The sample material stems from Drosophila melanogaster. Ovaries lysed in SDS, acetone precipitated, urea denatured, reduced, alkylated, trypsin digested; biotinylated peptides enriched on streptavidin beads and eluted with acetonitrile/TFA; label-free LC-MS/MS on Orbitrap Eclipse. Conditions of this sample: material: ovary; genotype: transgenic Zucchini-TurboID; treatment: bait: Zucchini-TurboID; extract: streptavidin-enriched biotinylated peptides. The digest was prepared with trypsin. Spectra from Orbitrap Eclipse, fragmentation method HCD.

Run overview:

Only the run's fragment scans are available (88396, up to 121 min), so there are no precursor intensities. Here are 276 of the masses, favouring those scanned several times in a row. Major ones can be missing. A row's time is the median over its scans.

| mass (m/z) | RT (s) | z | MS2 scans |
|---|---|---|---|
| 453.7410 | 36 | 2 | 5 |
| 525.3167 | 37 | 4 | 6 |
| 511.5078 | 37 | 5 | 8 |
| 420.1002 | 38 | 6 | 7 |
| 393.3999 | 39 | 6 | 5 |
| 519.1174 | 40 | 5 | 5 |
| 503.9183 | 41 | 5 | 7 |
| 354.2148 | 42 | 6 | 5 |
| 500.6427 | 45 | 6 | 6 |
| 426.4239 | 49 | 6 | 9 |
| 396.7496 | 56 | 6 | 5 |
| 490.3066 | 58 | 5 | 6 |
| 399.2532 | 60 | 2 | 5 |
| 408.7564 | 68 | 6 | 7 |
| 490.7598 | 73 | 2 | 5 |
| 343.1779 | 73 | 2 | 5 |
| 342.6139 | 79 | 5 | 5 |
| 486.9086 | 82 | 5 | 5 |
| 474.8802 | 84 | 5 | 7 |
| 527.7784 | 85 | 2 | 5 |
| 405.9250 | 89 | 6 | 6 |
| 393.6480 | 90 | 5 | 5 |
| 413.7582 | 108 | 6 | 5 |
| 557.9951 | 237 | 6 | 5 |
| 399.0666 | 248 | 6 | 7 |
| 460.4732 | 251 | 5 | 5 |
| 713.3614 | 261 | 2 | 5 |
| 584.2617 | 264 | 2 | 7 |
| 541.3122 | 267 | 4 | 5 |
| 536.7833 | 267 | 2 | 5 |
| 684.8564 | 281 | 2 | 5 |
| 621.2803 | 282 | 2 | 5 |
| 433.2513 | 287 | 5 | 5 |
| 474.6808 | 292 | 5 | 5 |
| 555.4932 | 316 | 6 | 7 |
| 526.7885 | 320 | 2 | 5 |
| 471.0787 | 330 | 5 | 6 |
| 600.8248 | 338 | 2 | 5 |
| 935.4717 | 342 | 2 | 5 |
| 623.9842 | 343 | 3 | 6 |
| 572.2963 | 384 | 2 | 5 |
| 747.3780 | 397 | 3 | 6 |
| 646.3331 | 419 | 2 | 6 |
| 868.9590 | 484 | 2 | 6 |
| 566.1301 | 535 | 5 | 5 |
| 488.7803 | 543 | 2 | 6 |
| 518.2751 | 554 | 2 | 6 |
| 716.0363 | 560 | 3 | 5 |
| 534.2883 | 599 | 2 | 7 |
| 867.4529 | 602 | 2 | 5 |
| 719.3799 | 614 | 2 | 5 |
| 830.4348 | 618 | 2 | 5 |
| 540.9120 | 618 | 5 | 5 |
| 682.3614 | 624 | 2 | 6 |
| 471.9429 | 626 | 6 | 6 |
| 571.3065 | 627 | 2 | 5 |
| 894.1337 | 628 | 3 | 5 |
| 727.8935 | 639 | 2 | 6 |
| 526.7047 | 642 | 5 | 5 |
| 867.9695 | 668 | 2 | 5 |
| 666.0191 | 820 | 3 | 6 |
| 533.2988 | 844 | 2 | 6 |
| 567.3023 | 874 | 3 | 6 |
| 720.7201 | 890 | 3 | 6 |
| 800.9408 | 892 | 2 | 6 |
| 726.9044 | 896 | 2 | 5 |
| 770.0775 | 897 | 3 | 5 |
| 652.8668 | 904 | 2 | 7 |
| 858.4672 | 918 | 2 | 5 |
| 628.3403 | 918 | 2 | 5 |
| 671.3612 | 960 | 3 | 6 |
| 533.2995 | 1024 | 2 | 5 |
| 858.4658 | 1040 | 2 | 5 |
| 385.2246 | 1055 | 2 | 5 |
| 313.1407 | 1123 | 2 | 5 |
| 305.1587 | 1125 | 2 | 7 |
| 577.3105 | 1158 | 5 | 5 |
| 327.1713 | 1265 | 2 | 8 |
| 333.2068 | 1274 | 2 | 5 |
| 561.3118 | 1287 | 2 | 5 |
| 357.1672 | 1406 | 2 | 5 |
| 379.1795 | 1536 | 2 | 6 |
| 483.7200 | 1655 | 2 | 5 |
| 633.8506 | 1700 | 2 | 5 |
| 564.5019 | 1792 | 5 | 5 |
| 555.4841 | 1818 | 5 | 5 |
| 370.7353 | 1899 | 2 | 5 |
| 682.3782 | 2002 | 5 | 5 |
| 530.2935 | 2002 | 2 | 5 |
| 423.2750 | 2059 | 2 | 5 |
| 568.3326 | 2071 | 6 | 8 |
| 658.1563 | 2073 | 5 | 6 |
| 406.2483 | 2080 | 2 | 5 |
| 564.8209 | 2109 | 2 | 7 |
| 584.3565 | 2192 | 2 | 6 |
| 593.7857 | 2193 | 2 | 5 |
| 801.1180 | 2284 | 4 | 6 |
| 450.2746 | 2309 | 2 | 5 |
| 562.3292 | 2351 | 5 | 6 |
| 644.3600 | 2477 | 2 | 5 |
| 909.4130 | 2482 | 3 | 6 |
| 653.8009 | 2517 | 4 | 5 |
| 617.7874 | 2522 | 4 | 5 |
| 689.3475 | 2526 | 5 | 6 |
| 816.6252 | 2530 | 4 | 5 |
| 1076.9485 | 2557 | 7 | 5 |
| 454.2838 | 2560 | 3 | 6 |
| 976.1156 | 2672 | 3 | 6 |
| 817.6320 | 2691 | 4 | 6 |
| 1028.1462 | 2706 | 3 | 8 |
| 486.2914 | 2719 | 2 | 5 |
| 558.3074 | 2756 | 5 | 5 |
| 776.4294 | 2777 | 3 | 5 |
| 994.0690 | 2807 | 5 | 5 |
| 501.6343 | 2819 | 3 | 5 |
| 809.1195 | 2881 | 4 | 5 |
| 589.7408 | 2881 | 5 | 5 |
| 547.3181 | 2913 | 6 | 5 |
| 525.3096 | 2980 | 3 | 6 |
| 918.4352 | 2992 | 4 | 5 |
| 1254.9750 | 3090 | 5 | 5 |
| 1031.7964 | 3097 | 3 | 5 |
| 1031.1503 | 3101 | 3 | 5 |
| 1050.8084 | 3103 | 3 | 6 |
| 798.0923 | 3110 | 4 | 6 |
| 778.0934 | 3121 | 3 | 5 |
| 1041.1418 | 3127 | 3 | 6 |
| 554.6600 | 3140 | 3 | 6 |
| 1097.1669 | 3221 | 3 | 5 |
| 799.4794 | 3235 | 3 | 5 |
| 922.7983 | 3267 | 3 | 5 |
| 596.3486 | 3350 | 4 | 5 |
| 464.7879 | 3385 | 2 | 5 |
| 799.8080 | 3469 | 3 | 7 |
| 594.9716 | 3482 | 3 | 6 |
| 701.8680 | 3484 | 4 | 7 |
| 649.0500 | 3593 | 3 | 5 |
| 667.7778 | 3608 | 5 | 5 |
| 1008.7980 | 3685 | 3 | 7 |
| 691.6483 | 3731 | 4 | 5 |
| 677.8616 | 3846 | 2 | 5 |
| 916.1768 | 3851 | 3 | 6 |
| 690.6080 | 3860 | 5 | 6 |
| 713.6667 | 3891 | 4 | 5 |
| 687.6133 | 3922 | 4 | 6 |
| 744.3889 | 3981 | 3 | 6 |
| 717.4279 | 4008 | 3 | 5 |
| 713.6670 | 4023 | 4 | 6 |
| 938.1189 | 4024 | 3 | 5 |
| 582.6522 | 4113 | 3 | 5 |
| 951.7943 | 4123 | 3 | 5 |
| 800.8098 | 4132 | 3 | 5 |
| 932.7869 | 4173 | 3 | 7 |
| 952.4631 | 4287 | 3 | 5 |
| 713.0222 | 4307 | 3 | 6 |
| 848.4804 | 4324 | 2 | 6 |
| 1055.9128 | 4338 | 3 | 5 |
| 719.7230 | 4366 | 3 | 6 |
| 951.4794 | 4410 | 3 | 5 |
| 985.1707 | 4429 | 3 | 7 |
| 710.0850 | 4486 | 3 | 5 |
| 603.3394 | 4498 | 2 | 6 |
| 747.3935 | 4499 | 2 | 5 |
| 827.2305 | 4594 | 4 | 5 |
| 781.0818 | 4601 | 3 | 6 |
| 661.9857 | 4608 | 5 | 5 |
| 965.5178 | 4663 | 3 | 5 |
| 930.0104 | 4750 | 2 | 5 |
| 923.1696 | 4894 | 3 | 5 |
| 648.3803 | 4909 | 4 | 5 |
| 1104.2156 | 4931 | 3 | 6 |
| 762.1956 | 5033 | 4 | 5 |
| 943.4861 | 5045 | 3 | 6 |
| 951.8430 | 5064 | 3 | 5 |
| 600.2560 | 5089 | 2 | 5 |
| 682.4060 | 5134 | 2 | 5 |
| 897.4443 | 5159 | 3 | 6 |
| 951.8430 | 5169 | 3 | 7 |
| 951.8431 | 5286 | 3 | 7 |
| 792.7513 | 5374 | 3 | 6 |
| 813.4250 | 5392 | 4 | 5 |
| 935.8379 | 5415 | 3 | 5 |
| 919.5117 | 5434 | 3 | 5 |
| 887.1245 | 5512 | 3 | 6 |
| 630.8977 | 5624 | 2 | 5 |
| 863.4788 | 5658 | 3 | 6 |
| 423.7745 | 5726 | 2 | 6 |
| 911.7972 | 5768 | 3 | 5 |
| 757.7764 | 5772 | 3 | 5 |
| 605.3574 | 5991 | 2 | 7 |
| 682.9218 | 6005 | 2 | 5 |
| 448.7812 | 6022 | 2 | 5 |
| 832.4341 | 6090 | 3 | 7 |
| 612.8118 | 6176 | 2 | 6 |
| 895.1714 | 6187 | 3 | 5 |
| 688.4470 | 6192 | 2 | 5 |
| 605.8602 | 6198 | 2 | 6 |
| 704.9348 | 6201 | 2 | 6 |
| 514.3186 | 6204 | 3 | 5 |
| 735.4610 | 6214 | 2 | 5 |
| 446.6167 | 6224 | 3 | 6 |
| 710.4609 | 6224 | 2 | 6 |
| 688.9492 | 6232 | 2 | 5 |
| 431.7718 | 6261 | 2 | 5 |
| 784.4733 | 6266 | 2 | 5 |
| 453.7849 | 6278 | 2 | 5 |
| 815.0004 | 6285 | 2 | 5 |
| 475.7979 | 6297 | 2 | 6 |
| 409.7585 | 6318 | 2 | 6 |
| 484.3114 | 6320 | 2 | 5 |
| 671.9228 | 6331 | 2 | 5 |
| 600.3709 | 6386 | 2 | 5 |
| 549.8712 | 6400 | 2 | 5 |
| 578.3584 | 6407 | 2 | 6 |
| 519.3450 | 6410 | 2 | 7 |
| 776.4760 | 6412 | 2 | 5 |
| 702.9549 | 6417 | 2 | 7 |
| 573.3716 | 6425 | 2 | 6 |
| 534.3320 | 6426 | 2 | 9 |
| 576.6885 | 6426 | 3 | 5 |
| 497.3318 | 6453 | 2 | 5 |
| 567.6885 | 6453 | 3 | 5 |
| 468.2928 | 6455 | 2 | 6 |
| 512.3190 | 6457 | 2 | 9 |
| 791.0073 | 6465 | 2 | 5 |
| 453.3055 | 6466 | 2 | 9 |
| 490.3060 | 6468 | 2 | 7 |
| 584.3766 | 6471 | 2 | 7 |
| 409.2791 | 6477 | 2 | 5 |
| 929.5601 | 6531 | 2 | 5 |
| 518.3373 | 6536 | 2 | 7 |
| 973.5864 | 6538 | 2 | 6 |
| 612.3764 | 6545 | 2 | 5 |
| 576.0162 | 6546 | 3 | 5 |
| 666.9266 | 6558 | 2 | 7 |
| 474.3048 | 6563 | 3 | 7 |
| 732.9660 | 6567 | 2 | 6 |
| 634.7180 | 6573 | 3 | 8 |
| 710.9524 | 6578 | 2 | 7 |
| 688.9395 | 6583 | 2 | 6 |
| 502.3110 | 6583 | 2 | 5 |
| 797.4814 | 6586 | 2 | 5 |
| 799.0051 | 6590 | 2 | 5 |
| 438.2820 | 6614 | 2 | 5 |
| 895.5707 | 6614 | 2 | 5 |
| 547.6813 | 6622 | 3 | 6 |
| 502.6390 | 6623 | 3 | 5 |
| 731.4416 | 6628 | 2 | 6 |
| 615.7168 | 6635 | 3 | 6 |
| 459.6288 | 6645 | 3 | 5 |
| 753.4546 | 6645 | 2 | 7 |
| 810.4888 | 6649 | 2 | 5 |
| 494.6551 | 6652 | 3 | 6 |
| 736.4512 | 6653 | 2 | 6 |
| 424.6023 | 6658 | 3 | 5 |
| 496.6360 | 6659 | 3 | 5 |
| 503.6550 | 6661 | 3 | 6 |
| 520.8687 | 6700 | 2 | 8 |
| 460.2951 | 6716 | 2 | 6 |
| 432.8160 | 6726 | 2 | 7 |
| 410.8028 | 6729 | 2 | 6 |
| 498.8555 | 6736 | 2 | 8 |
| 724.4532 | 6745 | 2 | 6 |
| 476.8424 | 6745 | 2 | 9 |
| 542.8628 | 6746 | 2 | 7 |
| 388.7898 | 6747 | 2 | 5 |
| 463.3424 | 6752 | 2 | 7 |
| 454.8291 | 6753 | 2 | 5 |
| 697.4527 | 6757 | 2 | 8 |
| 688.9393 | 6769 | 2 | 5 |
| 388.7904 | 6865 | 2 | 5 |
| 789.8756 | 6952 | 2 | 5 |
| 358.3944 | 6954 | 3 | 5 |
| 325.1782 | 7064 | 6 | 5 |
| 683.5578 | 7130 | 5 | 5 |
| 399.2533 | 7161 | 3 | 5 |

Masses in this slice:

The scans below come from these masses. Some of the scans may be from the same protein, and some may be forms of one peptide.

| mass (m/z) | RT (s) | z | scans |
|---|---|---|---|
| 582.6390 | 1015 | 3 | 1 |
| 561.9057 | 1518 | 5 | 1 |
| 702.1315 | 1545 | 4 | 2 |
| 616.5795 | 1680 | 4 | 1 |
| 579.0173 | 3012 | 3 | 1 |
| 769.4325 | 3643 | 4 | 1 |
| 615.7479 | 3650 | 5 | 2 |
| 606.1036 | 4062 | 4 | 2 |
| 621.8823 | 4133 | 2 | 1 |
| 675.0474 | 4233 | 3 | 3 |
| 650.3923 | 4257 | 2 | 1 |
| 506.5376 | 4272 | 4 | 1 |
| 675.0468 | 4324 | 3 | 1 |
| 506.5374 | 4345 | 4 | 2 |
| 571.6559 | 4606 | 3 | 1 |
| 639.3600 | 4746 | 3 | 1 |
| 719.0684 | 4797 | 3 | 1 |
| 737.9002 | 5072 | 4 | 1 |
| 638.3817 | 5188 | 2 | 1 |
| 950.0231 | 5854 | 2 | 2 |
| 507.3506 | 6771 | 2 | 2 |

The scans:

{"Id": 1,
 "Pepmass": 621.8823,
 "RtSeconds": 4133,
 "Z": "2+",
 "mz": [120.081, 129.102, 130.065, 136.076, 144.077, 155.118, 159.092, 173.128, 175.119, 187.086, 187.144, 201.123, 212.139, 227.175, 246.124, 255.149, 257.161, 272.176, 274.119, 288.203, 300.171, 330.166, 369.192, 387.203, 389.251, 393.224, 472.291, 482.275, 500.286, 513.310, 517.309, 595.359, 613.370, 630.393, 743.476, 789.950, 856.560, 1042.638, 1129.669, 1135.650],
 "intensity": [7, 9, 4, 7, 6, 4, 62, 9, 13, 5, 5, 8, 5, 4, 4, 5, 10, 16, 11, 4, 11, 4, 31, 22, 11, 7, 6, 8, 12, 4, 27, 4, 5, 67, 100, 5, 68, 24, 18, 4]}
Peptide matches:
  LSWLLLQTLR (99%)
Protein: Nuclear pore complex protein Nup98-Nup96 (Nup98-96, Q9VCH5)
Labelled peaks: 175.119 is y1 | 288.203 is y2 | 389.251 is y3 | 517.309 is y4 | 630.393 is y5 | 743.476 is y6 | 856.560 is y7 | 1042.638 is y8 | 1129.669 is y9 | 201.123 is b2 | 387.203 is b3 | 500.286 is b4 | 613.370 is b5 | 513.310 is y8-NH3(2+) | 369.192 is b3-H2O | 482.275 is b4-H2O | 595.359 is b5-H2O | 173.128 is a2 | 472.291 is a4 | 227.175 is internal LL | 246.124 is internal SW-CO | 272.176 is internal WL-CO | 274.119 is internal SW | 300.171 is internal WL | 159.092 is Imm-W

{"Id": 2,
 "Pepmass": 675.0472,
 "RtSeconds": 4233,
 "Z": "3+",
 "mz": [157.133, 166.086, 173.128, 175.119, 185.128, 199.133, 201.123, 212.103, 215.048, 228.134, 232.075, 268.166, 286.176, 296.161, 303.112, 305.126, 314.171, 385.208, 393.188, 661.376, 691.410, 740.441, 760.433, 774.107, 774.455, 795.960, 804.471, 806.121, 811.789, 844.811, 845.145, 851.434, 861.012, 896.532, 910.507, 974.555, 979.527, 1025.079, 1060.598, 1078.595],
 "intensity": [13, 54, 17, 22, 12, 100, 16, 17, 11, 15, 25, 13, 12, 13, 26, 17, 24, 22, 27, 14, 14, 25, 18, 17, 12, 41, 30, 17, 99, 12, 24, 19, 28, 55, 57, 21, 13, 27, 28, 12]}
Peptide matches:
  AC(+57.02)AIQVLSH(+57.02)VLLNFKPR (35%)
  none of these (65%)
Protein: Myb-binding protein 1A (Mybbp1A, Q9W5E4), if the peptide is right
Labelled peaks: 175.119 is y1 | 661.376 is y5 | 774.455 is y6 | 740.441 is y12(2+) | 804.471 is y13(2+) | 861.012 is y14(2+) | 896.532 is y15(2+) | 232.075 is b2 | 303.112 is b3 | 795.960 is y13-NH3(2+)

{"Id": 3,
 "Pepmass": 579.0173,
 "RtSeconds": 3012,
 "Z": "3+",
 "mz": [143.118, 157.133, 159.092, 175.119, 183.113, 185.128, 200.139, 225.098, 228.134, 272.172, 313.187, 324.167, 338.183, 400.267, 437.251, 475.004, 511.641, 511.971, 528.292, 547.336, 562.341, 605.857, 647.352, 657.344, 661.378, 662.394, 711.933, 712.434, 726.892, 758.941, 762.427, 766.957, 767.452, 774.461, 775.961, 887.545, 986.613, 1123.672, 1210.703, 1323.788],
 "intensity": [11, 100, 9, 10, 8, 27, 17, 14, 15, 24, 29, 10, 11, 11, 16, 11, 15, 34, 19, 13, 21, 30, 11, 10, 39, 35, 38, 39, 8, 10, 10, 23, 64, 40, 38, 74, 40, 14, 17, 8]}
Peptide matches:
  AIQVLSHVLLNFKPR (99%)
Protein: Myb-binding protein 1A (Mybbp1A, Q9W5E4)
Labelled peaks: 175.119 is y1 | 272.172 is y2 | 400.267 is y3 | 547.336 is y4 | 661.378 is y5 | 774.461 is y6 | 887.545 is y7 | 986.613 is y8 | 1123.672 is y9 | 562.341 is y9(2+) | 1210.703 is y10 | 605.857 is y10(2+) | 1323.788 is y11 | 662.394 is y11(2+) | 711.933 is y12(2+) | 775.961 is y13(2+) | 185.128 is b2 | 313.187 is b3 | 766.957 is y13-H2O(2+) | 767.452 is y13-NH3(2+) | 157.133 is a2 | 200.139 is internal QV-CO | 225.098 is internal SH | 228.134 is internal QV | 324.167 is internal SHV | 338.183 is internal LSH | 437.251 is internal VLSH | 712.434 is y12(2+) M+1

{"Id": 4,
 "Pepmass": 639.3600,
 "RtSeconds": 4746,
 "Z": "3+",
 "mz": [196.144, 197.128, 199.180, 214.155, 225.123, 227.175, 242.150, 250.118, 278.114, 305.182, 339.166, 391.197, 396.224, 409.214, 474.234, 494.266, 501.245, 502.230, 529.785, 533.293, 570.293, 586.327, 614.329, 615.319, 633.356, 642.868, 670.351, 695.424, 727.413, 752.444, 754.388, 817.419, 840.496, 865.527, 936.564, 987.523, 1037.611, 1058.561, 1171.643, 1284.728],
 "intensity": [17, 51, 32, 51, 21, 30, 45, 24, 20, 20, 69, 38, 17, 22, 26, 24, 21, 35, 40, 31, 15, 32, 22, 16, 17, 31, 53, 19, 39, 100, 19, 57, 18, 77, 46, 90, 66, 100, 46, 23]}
Peptide matches:
  QLNYLLLAGLFHLDASK (99%)
Protein: Myb-binding protein 1A (Mybbp1A, Q9W5E4)
Labelled peaks: 305.182 is y3 | 533.293 is y5 | 670.351 is y6 | 817.419 is y7 | 409.214 is y7(2+) | 987.523 is y9 | 494.266 is y9(2+) | 1058.561 is y10 | 529.785 is y10(2+) | 1171.643 is y11 | 586.327 is y11(2+) | 1284.728 is y12 | 642.868 is y12(2+) | 242.150 is b2 | 225.123 is b2-NH3 | 339.166 is b3-NH3 | 501.245 is b4-H2O | 502.230 is b4-NH3 | 614.329 is b5-H2O | 727.413 is b6-H2O | 840.496 is b7-H2O | 214.155 is a2 | 633.356 is p-H2O(3+) | 199.180 is internal LL-CO | 227.175 is internal LL | 250.118 is internal NY-CO | 278.114 is internal NY | 391.197 is internal LNY
Looks chimeric with: AAVTAIGFILFR [z=2] - 695.424 is y5 | 752.444 is y6 | 865.527 is y7 | 936.564 is y8 | 1037.611 is y9

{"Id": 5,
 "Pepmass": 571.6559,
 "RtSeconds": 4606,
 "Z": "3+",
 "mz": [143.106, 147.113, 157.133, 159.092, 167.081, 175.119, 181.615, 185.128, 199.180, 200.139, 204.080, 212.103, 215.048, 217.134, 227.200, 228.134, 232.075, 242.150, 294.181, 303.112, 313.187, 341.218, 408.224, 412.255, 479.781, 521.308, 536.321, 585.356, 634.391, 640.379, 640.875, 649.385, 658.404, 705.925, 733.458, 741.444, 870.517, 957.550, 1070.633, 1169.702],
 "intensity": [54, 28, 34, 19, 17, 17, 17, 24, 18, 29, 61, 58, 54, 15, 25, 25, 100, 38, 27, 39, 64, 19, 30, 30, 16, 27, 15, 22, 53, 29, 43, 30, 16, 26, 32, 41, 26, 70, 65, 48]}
Peptide matches:
  AC(+57.02)AIQVLSHVLLNFK (99%)
Protein: Myb-binding protein 1A (Mybbp1A, Q9W5E4)
Labelled peaks: 147.113 is y1 | 294.181 is y2 | 408.224 is y3 | 521.308 is y4 | 634.391 is y5 | 733.458 is y6 | 870.517 is y7 | 957.550 is y8 | 1070.633 is y9 | 1169.702 is y10 | 585.356 is y10(2+) | 649.385 is y11(2+) | 705.925 is y12(2+) | 741.444 is y13(2+) | 232.075 is b2 | 303.112 is b3 | 640.379 is y11-H2O(2+) | 640.875 is y11-NH3(2+) | 204.080 is a2 | 157.133 is internal AI-CO | 185.128 is internal AI | 200.139 is internal QV-CO | 228.134 is internal QV | 242.150 is internal IQ | 313.187 is internal AIQ | 341.218 is internal IQV | 412.255 is internal AIQV

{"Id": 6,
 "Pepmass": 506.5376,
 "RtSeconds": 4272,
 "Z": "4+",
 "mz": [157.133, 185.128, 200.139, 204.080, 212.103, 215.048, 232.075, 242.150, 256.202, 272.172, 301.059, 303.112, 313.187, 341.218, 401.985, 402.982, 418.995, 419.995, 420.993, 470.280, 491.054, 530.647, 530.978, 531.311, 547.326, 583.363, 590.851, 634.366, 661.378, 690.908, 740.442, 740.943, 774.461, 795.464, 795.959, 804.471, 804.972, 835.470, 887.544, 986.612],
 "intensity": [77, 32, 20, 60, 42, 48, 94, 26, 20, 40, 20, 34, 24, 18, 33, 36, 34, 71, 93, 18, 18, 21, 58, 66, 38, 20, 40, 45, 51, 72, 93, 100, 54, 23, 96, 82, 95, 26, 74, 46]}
Compared with scan 3, the neutral mass is about 288.09 Da heavier. Recurring here: scan 3's y2, y5, y6, y7 and y8.
Peptide matches:
  AC(+57.02)AIQVLSH(+57.02)VLLNFKPR (90%)
Protein: Myb-binding protein 1A (Mybbp1A, Q9W5E4)
Labelled peaks: 272.172 is y2 | 661.378 is y5 | 774.461 is y6 | 887.544 is y7 | 986.612 is y8 | 590.851 is y9(2+) | 634.366 is y10(2+) | 690.908 is y11(2+) | 740.442 is y12(2+) | 804.471 is y13(2+) | 232.075 is b2 | 303.112 is b3 | 795.464 is y13-H2O(2+) | 795.959 is y13-NH3(2+) | 204.080 is a2 | 157.133 is internal AI-CO | 185.128 is internal AI | 242.150 is internal IQ | 313.187 is internal AIQ | 341.218 is internal IQV | 740.943 is y12(2+) M+1 | 804.972 is y13(2+) M+1

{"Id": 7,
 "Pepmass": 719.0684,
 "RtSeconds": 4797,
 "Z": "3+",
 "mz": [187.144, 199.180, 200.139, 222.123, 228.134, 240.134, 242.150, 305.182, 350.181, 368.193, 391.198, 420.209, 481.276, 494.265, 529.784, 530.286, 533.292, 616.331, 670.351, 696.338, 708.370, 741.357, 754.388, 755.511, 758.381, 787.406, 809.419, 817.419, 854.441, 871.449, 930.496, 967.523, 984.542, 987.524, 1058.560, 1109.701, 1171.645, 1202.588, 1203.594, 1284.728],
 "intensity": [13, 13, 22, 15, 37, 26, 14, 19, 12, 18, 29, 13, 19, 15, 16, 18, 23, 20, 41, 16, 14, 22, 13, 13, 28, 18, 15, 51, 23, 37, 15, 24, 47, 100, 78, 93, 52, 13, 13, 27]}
Relative to scan 4, the neutral mass is about 239.13 Da heavier. Shared peaks include that scan's y6, y7, y9, y9(2+), y10, y10(2+), y11 and y12. Moved by the same mass: that scan's b2 to 481.276 (b4 here).
Peptide matches:
  (-17.03)-QKQLNYLLLAGLFHLDASK (99%)
Protein: Myb-binding protein 1A (Mybbp1A, Q9W5E4)
Labelled peaks: 305.182 is y3 | 420.209 is y4 | 533.292 is y5 | 670.351 is y6 | 817.419 is y7 | 930.496 is y8 | 987.524 is y9 | 494.265 is y9(2+) | 1058.560 is y10 | 529.784 is y10(2+) | 1171.645 is y11 | 1284.728 is y12 | 240.134 is b2 | 368.193 is b3 | 481.276 is b4 | 758.381 is b6 | 984.542 is b8 | 222.123 is b2-H2O | 350.181 is b3-H2O | 741.357 is b6-NH3 | 854.441 is b7-NH3 | 967.523 is b8-NH3 | 200.139 is internal LN-CO | 228.134 is internal LN | 242.150 is internal QL | 391.198 is internal LNY | 530.286 is y10(2+) M+1

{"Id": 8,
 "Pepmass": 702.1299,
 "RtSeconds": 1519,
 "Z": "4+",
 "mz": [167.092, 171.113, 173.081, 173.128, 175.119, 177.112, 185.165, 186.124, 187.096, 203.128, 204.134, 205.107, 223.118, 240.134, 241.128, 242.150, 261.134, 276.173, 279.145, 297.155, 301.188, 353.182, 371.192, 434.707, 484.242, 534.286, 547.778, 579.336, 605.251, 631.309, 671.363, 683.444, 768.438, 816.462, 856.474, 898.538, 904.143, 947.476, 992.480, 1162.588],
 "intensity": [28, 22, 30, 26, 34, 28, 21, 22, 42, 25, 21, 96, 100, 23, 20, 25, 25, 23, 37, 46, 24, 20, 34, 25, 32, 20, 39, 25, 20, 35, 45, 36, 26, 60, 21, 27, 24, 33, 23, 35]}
Peptide matches:
  VSRVHC(+57.02)LNQMQLILNHSKLSQTAK (60%)
  none of these (40%)
Protein: Myb-binding protein 1A (Mybbp1A, Q9W5E4), if the peptide is right
Labelled peaks: 534.286 is y5 | 856.474 is y15(2+) | 579.336 is b5 | 547.778 is b9(2+) | 301.188 is y3-H2O

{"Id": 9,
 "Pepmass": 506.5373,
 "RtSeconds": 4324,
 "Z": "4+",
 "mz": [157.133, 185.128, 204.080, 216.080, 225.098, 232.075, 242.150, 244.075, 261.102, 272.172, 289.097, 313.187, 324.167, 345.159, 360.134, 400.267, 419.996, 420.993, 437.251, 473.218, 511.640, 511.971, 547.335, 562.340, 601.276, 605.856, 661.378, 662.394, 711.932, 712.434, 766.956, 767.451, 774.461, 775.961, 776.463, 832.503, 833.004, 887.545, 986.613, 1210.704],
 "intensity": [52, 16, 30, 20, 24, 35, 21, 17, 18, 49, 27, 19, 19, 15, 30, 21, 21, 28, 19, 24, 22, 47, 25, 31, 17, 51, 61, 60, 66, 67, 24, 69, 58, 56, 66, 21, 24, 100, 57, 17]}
Same precursor as scan 6. A modification may sit on another residue here, which would move the fragments between the two sites. Recurring here: that scan's y2, y5, y6, y7 and y8.
Peptide matches:
  (+57.02)-AC(+57.02)AIQVLSHVLLNFKPR (50%)
  none of these (50%)
Protein: Myb-binding protein 1A (Mybbp1A, Q9W5E4), if the peptide is right
Labelled peaks: 272.172 is y2 | 400.267 is y3 | 547.335 is y4 | 661.378 is y5 | 774.461 is y6 | 887.545 is y7 | 986.613 is y8 | 562.340 is y9(2+) | 1210.704 is y10 | 605.856 is y10(2+) | 662.394 is y11(2+) | 711.932 is y12(2+) | 775.961 is y13(2+) | 832.503 is y14(2+) | 289.097 is b2 | 360.134 is b3 | 473.218 is b4 | 601.276 is b5 | 766.956 is y13-H2O(2+) | 767.451 is y13-NH3(2+) | 261.102 is a2 | 157.133 is internal AI-CO | 185.128 is internal AI | 204.080 is internal C(+57.02)A-CO | 225.098 is internal SH | 232.075 is internal C(+57.02)A | 242.150 is internal IQ | 313.187 is internal AIQ | 324.167 is internal SHV | 345.159 is internal C(+57.02)AI | 437.251 is internal VLSH | 712.434 is y12(2+) M+1 | 776.463 is y13(2+) M+1 | 833.004 is y14(2+) M+1

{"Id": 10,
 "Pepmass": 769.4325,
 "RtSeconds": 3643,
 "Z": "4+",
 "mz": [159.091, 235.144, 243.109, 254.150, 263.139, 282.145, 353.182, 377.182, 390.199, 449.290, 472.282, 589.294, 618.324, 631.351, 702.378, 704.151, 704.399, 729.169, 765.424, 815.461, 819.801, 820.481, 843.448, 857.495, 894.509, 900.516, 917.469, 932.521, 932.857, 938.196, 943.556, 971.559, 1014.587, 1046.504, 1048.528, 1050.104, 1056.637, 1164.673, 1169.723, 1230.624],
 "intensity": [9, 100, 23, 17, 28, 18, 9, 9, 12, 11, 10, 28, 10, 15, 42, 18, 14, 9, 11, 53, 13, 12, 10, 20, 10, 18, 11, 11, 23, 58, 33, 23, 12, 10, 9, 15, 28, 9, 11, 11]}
Peptide matches:
  YVNQLETKASSSKELNLLLKILAQGGEK (99%)
Protein: Myb-binding protein 1A (Mybbp1A, Q9W5E4)
Labelled peaks: 390.199 is y4 | 589.294 is y6 | 702.378 is y7 | 815.461 is y8 | 943.556 is y9 | 472.282 is y9(2+) | 1056.637 is y10 | 1169.723 is y11 | 1014.587 is y19(2+) | 1050.104 is y20(2+) | 1164.673 is y22(2+) | 819.801 is y23(3+) | 857.495 is y24(3+) | 938.196 is y26(3+) | 263.139 is b2 | 377.182 is b3 | 618.324 is b5 | 235.144 is a2 | 243.109 is internal NQ

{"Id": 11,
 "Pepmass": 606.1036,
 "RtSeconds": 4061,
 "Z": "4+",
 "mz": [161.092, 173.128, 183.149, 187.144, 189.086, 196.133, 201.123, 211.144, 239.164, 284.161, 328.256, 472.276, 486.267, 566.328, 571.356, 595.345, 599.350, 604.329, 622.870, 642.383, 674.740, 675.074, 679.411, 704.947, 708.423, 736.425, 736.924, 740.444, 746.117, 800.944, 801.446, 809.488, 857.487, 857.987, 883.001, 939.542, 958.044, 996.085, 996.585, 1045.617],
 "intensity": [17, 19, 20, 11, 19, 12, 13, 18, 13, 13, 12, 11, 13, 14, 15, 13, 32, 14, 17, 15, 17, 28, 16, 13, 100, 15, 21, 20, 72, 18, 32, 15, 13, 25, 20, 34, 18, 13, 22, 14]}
Peptide matches:
  IPPSITVLEDLIIC(+57.02)RKNALQK (60%)
  none of these (40%)
Protein: Myb-binding protein 1A (Mybbp1A, Q9W5E4), if the peptide is right
Labelled peaks: 736.425 is y12(2+) | 800.944 is y13(2+) | 857.487 is y14(2+) | 211.144 is b2 | 708.423 is b7 | 183.149 is a2 | 595.345 is internal PPSITV | 736.924 is y12(2+) M+1 | 801.446 is y13(2+) M+1 | 857.987 is y14(2+) M+1

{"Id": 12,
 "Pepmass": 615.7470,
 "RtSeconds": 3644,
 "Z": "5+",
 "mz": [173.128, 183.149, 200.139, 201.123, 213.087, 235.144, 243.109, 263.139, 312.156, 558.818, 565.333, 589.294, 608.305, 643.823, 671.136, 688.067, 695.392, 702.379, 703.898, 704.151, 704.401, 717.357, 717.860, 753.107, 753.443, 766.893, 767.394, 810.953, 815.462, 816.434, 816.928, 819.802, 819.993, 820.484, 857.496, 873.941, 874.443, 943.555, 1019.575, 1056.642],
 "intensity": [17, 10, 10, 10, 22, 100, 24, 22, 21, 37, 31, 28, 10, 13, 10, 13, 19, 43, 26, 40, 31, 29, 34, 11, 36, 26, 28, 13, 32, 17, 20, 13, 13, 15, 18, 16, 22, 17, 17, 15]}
Same neutral mass as scan 10, in a different charge state and at about the same time. Recurring here: scan 10's b2, y6, y7, y8, y9, y10, y23(3+) and y24(3+).
Peptide matches:
  YVNQLETKASSSKELNLLLKILAQGGEK (90%)
Protein: Myb-binding protein 1A (Mybbp1A, Q9W5E4)
Labelled peaks: 589.294 is y6 | 702.379 is y7 | 815.462 is y8 | 943.555 is y9 | 1056.642 is y10 | 819.993 is y15(2+) | 819.802 is y23(3+) | 857.496 is y24(3+) | 263.139 is b2 | 235.144 is a2 | 243.109 is internal QGG

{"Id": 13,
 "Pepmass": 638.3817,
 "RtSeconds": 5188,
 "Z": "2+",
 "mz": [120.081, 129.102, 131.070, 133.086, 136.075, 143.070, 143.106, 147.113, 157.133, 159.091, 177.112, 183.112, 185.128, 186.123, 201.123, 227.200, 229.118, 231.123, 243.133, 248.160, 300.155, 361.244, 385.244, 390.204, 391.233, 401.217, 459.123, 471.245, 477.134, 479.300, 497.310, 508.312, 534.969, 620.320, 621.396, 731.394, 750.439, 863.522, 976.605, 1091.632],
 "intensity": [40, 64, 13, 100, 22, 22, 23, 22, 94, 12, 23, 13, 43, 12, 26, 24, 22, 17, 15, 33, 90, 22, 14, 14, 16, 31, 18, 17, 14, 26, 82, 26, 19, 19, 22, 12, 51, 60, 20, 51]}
Peptide matches:
  ALDLLELFITK (99%)
Protein: Myb-binding protein 1A (Mybbp1A, Q9W5E4)
Labelled peaks: 147.113 is y1 | 248.160 is y2 | 361.244 is y3 | 508.312 is y4 | 621.396 is y5 | 750.439 is y6 | 863.522 is y7 | 976.605 is y8 | 1091.632 is y9 | 185.128 is b2 | 300.155 is b3 | 129.102 is y1-H2O | 157.133 is a2 | 201.123 is internal LD-CO | 229.118 is internal LD | 243.133 is internal LE | 390.204 is internal ELF | 471.245 is internal DLLE | 120.081 is Imm-F

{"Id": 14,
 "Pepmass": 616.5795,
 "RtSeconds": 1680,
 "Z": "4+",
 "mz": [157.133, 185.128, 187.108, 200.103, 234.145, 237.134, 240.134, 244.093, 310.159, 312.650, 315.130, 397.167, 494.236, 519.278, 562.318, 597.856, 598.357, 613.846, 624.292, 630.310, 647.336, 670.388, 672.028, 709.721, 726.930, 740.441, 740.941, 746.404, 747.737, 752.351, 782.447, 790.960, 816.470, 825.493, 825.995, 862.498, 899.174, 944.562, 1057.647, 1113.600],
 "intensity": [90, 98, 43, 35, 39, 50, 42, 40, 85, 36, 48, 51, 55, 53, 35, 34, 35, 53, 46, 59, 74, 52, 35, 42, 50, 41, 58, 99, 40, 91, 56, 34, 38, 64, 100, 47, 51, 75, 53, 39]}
Peptide matches:
  VHC(+57.02)LNQMQLILNHSKLSQTAK (99%)
Protein: Myb-binding protein 1A (Mybbp1A, Q9W5E4)
Labelled peaks: 862.498 is y8 | 1113.600 is y10 | 613.846 is y11(2+) | 670.388 is y12(2+) | 726.930 is y13(2+) | 790.960 is y14(2+) | 237.134 is b2 | 397.167 is b3 | 624.292 is b5 | 312.650 is b5(2+) | 752.351 is b6 | 782.447 is y14-NH3(2+)

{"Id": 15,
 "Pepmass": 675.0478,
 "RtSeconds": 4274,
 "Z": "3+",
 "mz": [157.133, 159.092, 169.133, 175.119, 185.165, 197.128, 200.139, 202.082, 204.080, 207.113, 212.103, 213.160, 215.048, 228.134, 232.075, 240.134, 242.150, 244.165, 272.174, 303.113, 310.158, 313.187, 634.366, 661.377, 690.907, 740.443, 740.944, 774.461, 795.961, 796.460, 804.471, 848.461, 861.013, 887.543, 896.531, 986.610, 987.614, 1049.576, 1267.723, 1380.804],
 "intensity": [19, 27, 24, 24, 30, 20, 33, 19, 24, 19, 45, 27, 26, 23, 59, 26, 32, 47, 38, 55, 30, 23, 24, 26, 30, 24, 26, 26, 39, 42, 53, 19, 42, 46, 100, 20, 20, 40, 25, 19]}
Same neutral mass as scan 6, at another charge and at about the same time. The peaks in common include that scan's y5, y6, y7, y8, y10(2+), y11(2+), y12(2+) and y13(2+).
Peptide matches:
  AC(+57.02)AIQVLSH(+57.02)VLLNFKPR (75%)
  none of these (25%)
Protein: Myb-binding protein 1A (Mybbp1A, Q9W5E4), if the peptide is right
Labelled peaks: 175.119 is y1 | 272.174 is y2 | 661.377 is y5 | 774.461 is y6 | 887.543 is y7 | 986.610 is y8 | 1267.723 is y10 | 634.366 is y10(2+) | 1380.804 is y11 | 690.907 is y11(2+) | 740.443 is y12(2+) | 804.471 is y13(2+) | 861.013 is y14(2+) | 896.531 is y15(2+) | 232.075 is b2 | 303.113 is b3 | 795.961 is y13-NH3(2+) | 204.080 is a2 | 185.165 is internal VL-CO | 200.139 is internal QV-CO | 213.160 is internal VL | 228.134 is internal QV | 242.150 is internal IQ | 313.187 is internal AIQ | 740.944 is y12(2+) M+1 | 796.460 is y13-NH3(2+) M+1 | 987.614 is y8 M+1

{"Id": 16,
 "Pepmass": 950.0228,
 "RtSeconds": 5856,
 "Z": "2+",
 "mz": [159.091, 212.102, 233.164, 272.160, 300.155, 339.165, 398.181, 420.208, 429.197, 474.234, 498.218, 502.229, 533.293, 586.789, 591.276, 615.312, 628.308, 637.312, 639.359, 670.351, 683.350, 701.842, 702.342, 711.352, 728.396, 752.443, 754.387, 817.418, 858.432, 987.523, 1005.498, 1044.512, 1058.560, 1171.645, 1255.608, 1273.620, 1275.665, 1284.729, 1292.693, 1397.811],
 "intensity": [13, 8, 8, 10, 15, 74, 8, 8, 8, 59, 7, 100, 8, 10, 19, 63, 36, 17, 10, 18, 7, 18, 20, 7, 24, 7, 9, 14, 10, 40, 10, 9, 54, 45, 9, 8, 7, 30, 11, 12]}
Against scan 4, this peptide measures about 17.03 Da lighter. The peaks in common include that scan's y5, y6, y7, y9, y10, y11 and y12.
Peptide matches:
  (-17.03)-QLNYLLLAGLFHLDASK (99%)
Protein: Myb-binding protein 1A (Mybbp1A, Q9W5E4)
Labelled peaks: 420.208 is y4 | 533.293 is y5 | 670.351 is y6 | 817.418 is y7 | 987.523 is y9 | 1058.560 is y10 | 1171.645 is y11 | 1284.729 is y12 | 1397.811 is y13 | 339.165 is b3 | 502.229 is b4 | 615.312 is b5 | 728.396 is b6 | 474.234 is a4 | 300.155 is internal LDA

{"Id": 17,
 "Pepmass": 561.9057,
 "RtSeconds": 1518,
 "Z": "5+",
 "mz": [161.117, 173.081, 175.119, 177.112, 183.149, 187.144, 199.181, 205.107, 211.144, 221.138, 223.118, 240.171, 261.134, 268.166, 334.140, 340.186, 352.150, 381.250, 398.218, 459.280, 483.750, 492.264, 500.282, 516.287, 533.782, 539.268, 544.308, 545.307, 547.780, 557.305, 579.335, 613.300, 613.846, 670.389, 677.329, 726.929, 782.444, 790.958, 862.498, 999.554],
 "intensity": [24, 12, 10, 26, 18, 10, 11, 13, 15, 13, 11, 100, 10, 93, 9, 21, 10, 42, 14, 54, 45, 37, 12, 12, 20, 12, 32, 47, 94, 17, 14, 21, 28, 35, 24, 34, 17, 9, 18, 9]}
Compared with scan 14, the neutral mass is about 342.20 Da heavier. The peaks in common include scan 14's y8, y11(2+), y12(2+), y13(2+) and y14(2+). Moved by the same mass, divided by the ion's charge: scan 14's b2 to 579.335 (b5 here), b5(2+) to 483.750 (b8(2+) here).
Peptide matches:
  VSRVHC(+57.02)LNQMQLILNHSKLSQTAK (90%)
Protein: Myb-binding protein 1A (Mybbp1A, Q9W5E4)
Labelled peaks: 862.498 is y8 | 999.554 is y9 | 500.282 is y9(2+) | 557.305 is y10(2+) | 613.846 is y11(2+) | 670.389 is y12(2+) | 726.929 is y13(2+) | 790.958 is y14(2+) | 579.335 is b5 | 483.750 is b8(2+) | 547.780 is b9(2+) | 613.300 is b10(2+) | 677.329 is b11(2+) | 782.444 is y14-NH3(2+) | 539.268 is b9-NH3(2+)

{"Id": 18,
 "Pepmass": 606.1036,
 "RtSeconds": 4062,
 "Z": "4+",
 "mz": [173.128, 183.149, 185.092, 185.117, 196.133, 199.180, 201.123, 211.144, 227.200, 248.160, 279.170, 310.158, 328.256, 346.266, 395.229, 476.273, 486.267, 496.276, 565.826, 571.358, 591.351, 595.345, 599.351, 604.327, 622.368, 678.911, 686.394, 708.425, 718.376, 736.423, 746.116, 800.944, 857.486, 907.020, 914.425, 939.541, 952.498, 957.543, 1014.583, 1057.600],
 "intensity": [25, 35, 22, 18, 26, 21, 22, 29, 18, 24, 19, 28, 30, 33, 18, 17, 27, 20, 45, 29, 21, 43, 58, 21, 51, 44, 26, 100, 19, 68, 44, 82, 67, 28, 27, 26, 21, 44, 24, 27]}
Peptide matches:
  IPPSITVLEDLIIC(+57.02)RKNALQK (99%)
Protein: Myb-binding protein 1A (Mybbp1A, Q9W5E4)
Labelled peaks: 565.826 is y9(2+) | 622.368 is y10(2+) | 678.911 is y11(2+) | 736.423 is y12(2+) | 800.944 is y13(2+) | 857.486 is y14(2+) | 907.020 is y15(2+) | 957.543 is y16(2+) | 1057.600 is y18(2+) | 211.144 is b2 | 395.229 is b4 | 708.425 is b7 | 591.351 is b6-H2O | 183.149 is a2 | 173.128 is internal SI-CO | 185.092 is internal PS | 201.123 is internal SI | 496.276 is internal PPSIT | 595.345 is internal PPSITV

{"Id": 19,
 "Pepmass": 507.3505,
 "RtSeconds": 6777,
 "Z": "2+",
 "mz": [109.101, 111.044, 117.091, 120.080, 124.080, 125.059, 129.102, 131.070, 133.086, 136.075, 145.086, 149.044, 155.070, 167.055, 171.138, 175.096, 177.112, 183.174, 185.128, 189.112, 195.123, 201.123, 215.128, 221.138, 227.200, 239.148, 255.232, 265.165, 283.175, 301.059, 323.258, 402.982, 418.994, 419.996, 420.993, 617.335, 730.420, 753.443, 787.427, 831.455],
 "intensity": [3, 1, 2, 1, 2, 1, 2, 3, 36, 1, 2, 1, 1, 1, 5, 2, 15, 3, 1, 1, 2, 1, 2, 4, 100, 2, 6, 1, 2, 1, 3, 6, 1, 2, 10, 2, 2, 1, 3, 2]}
Peptide matches: no reliable match

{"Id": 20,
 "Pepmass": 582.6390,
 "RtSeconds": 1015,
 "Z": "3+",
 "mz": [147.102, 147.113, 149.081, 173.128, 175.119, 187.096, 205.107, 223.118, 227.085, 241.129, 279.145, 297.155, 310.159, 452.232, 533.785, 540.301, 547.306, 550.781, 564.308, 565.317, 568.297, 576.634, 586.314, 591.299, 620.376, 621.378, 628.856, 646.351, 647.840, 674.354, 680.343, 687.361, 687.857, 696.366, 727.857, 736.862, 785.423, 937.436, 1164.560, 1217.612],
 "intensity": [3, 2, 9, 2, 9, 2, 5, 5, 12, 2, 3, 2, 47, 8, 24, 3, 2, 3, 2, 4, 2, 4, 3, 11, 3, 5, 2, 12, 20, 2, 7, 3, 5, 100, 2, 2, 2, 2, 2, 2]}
Peptide matches:
  K(+226.08)PLDTYRPSSTVR (90%)
Protein: Nuclear pore complex protein Nup98-Nup96 (Nup98-96, Q9VCH5)
Labelled peaks: 175.119 is y1 | 646.351 is y6 | 533.785 is y9(2+) | 591.299 is y10(2+) | 647.840 is y11(2+) | 696.366 is y12(2+) | 452.232 is b2 | 565.317 is b3 | 680.343 is b4 | 550.781 is b7(2+) | 736.862 is b11(2+) | 785.423 is y7-NH3 | 1164.560 is y10-NH3 | 687.361 is y12-H2O(2+) | 687.857 is y12-NH3(2+) | 547.306 is b3-H2O | 727.857 is b11-H2O(2+) | 576.634 is p-H2O(3+)

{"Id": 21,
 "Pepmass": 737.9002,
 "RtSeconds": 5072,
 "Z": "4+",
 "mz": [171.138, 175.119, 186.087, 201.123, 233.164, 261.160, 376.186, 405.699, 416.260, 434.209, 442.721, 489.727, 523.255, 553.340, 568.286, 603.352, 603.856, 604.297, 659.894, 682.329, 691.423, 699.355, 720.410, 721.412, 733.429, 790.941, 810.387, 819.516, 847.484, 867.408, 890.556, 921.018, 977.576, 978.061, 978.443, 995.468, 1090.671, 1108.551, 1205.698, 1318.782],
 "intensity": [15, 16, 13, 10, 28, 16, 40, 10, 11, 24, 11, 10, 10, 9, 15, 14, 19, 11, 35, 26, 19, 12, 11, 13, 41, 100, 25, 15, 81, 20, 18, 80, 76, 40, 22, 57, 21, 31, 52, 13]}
Peptide matches:
  VPNWANQGQIFLDFIDISAKFKQIR (85%)
  PVNWANQGQIFLDFIDISAKFKQIR (15%)
The order of two neighbouring residues is in doubt.
Protein: Nuclear pore complex protein Nup98-Nup96 (Nup98-96, Q9VCH5)
Labelled peaks for the first candidate: 175.119 is y1 | 416.260 is y3 | 691.423 is y5 | 819.516 is y6 | 890.556 is y7 | 1090.671 is y9 | 1205.698 is y10 | 603.352 is y10(2+) | 1318.782 is y11 | 659.894 is y11(2+) | 733.429 is y12(2+) | 790.941 is y13(2+) | 847.484 is y14(2+) | 921.018 is y15(2+) | 568.286 is b5 | 682.329 is b6 | 810.387 is b7 | 867.408 is b8 | 995.468 is b9 | 1108.551 is b10 | 978.443 is b9-NH3 | 186.087 is internal AN | 201.123 is internal IS | 233.164 is internal IF-CO | 261.160 is internal IF | 376.186 is internal FLD | 523.255 is internal FLDF | 603.856 is y10(2+) M+1

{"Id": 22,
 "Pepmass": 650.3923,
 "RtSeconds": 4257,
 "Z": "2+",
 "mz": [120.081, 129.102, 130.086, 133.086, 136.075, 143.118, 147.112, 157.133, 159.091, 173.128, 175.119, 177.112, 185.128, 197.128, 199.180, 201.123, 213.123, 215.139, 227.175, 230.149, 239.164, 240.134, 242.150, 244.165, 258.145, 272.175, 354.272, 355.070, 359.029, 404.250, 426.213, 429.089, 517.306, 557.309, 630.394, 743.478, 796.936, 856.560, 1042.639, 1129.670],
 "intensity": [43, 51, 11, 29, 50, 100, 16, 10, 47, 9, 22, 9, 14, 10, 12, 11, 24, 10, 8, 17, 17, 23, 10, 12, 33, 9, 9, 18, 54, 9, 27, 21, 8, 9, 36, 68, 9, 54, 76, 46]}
Relative to scan 1, this peptide measures about 57.02 Da heavier. The peaks in common include that scan's y1, y4, y5, y6, y7, y8 and y9. Moved by the same mass: scan 1's b2 to 258.145, b4 to 557.309.
Peptide matches:
  (+57.02)-LSWLLLQTLR (80%)
  none of these (20%)
Protein: Nuclear pore complex protein Nup98-Nup96 (Nup98-96, Q9VCH5), if the peptide is right
Labelled peaks: 175.119 is y1 | 517.306 is y4 | 630.394 is y5 | 743.478 is y6 | 856.560 is y7 | 1042.639 is y8 | 1129.670 is y9 | 258.145 is b2 | 557.309 is b4 | 240.134 is b2-H2O | 426.213 is b3-H2O | 143.118 is a1 | 230.149 is a2 | 197.128 is internal TL-H2O | 199.180 is internal LL-CO | 215.139 is internal TL | 227.175 is internal LL | 242.150 is internal LQ | 159.091 is Imm-W

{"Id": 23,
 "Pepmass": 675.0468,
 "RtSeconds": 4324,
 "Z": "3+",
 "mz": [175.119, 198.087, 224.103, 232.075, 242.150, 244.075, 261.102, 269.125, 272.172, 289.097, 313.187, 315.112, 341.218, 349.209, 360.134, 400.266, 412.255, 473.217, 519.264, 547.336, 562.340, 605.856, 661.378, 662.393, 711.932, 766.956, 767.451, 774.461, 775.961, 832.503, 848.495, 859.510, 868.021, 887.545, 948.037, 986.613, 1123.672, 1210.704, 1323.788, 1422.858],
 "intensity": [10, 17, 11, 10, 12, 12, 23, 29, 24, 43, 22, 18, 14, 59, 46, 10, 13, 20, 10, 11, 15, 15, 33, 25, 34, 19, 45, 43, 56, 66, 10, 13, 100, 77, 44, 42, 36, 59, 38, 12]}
Same neutral mass as scan 6, at another charge. A modification may sit on another residue here, which would move the fragments between the two sites. The peaks in common include scan 6's y2, y5, y6, y7 and y8.
Peptide matches:
  (+57.02)-AC(+57.02)AIQVLSHVLLNFKPR (75%)
  none of these (25%)
Protein: Myb-binding protein 1A (Mybbp1A, Q9W5E4), if the peptide is right
Labelled peaks: 175.119 is y1 | 272.172 is y2 | 400.266 is y3 | 547.336 is y4 | 661.378 is y5 | 774.461 is y6 | 887.545 is y7 | 986.613 is y8 | 1123.672 is y9 | 562.340 is y9(2+) | 1210.704 is y10 | 605.856 is y10(2+) | 1323.788 is y11 | 662.393 is y11(2+) | 1422.858 is y12 | 711.932 is y12(2+) | 775.961 is y13(2+) | 832.503 is y14(2+) | 868.021 is y15(2+) | 948.037 is y16(2+) | 289.097 is b2 | 360.134 is b3 | 473.217 is b4 | 519.264 is b9(2+) | 766.956 is y13-H2O(2+) | 767.451 is y13-NH3(2+) | 859.510 is y15-NH3(2+) | 261.102 is a2 | 232.075 is internal C(+57.02)A | 242.150 is internal IQ | 313.187 is internal AIQ | 341.218 is internal IQV | 412.255 is internal AIQV

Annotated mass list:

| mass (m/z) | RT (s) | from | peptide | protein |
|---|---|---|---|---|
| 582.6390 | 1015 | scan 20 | K(+226.08)PLDTYRPSSTVR | Nup98-96 |
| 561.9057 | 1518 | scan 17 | VSRVHC(+57.02)LNQMQLILNHSKLSQTAK | Mybbp1A |
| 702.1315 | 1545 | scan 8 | VSRVHC(+57.02)LNQMQLILNHSKLSQTAK (uncertain) | Mybbp1A, if the peptide is right |
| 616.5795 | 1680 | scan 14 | VHC(+57.02)LNQMQLILNHSKLSQTAK | Mybbp1A |
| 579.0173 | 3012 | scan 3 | AIQVLSHVLLNFKPR | Mybbp1A |
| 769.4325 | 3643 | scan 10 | YVNQLETKASSSKELNLLLKILAQGGEK | Mybbp1A |
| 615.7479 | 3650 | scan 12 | YVNQLETKASSSKELNLLLKILAQGGEK | Mybbp1A |
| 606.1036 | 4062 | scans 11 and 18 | IPPSITVLEDLIIC(+57.02)RKNALQK | Mybbp1A |
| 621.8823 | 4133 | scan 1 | LSWLLLQTLR | Nup98-96 |
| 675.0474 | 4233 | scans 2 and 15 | AC(+57.02)AIQVLSH(+57.02)VLLNFKPR (uncertain) | Mybbp1A, if the peptide is right |
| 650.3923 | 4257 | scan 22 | (+57.02)-LSWLLLQTLR (uncertain) | Nup98-96, if the peptide is right |
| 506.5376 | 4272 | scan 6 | AC(+57.02)AIQVLSH(+57.02)VLLNFKPR | Mybbp1A |
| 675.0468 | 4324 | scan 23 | (+57.02)-AC(+57.02)AIQVLSHVLLNFKPR (uncertain) | Mybbp1A, if the peptide is right |
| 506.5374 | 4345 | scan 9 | (+57.02)-AC(+57.02)AIQVLSHVLLNFKPR (uncertain) | Mybbp1A, if the peptide is right |
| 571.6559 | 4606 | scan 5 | AC(+57.02)AIQVLSHVLLNFK | Mybbp1A |
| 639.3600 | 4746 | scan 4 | QLNYLLLAGLFHLDASK | Mybbp1A |
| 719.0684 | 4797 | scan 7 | (-17.03)-QKQLNYLLLAGLFHLDASK | Mybbp1A |
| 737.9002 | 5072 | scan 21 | VPNWANQGQIFLDFIDISAKFKQIR | Nup98-96 |
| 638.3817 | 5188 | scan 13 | ALDLLELFITK | Mybbp1A |
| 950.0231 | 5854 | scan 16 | (-17.03)-QLNYLLLAGLFHLDASK | Mybbp1A |
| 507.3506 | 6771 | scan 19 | no label | - |

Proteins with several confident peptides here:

- Scans 1, 20 and 21: 3 peptides of Nuclear pore complex protein Nup98-Nup96 (Nup98-96, Q9VCH5). These scans cover residues 800-812, 1663-1672 and 1823-1847 of its 1960 residues. Scan 22 may belong here too.
- Scans 3, 4, 5, 6, 7, 10, 12, 13, 14, 16, 17 and 18: 10 peptides of Myb-binding protein 1A (Mybbp1A, Q9W5E4). These scans cover residues 346-362, 482-505, 508-526, 635-655, 846-856 and 1065-1092 of its 1133 residues. Scans 2, 8, 9, 11, 15 and 23 may belong here too.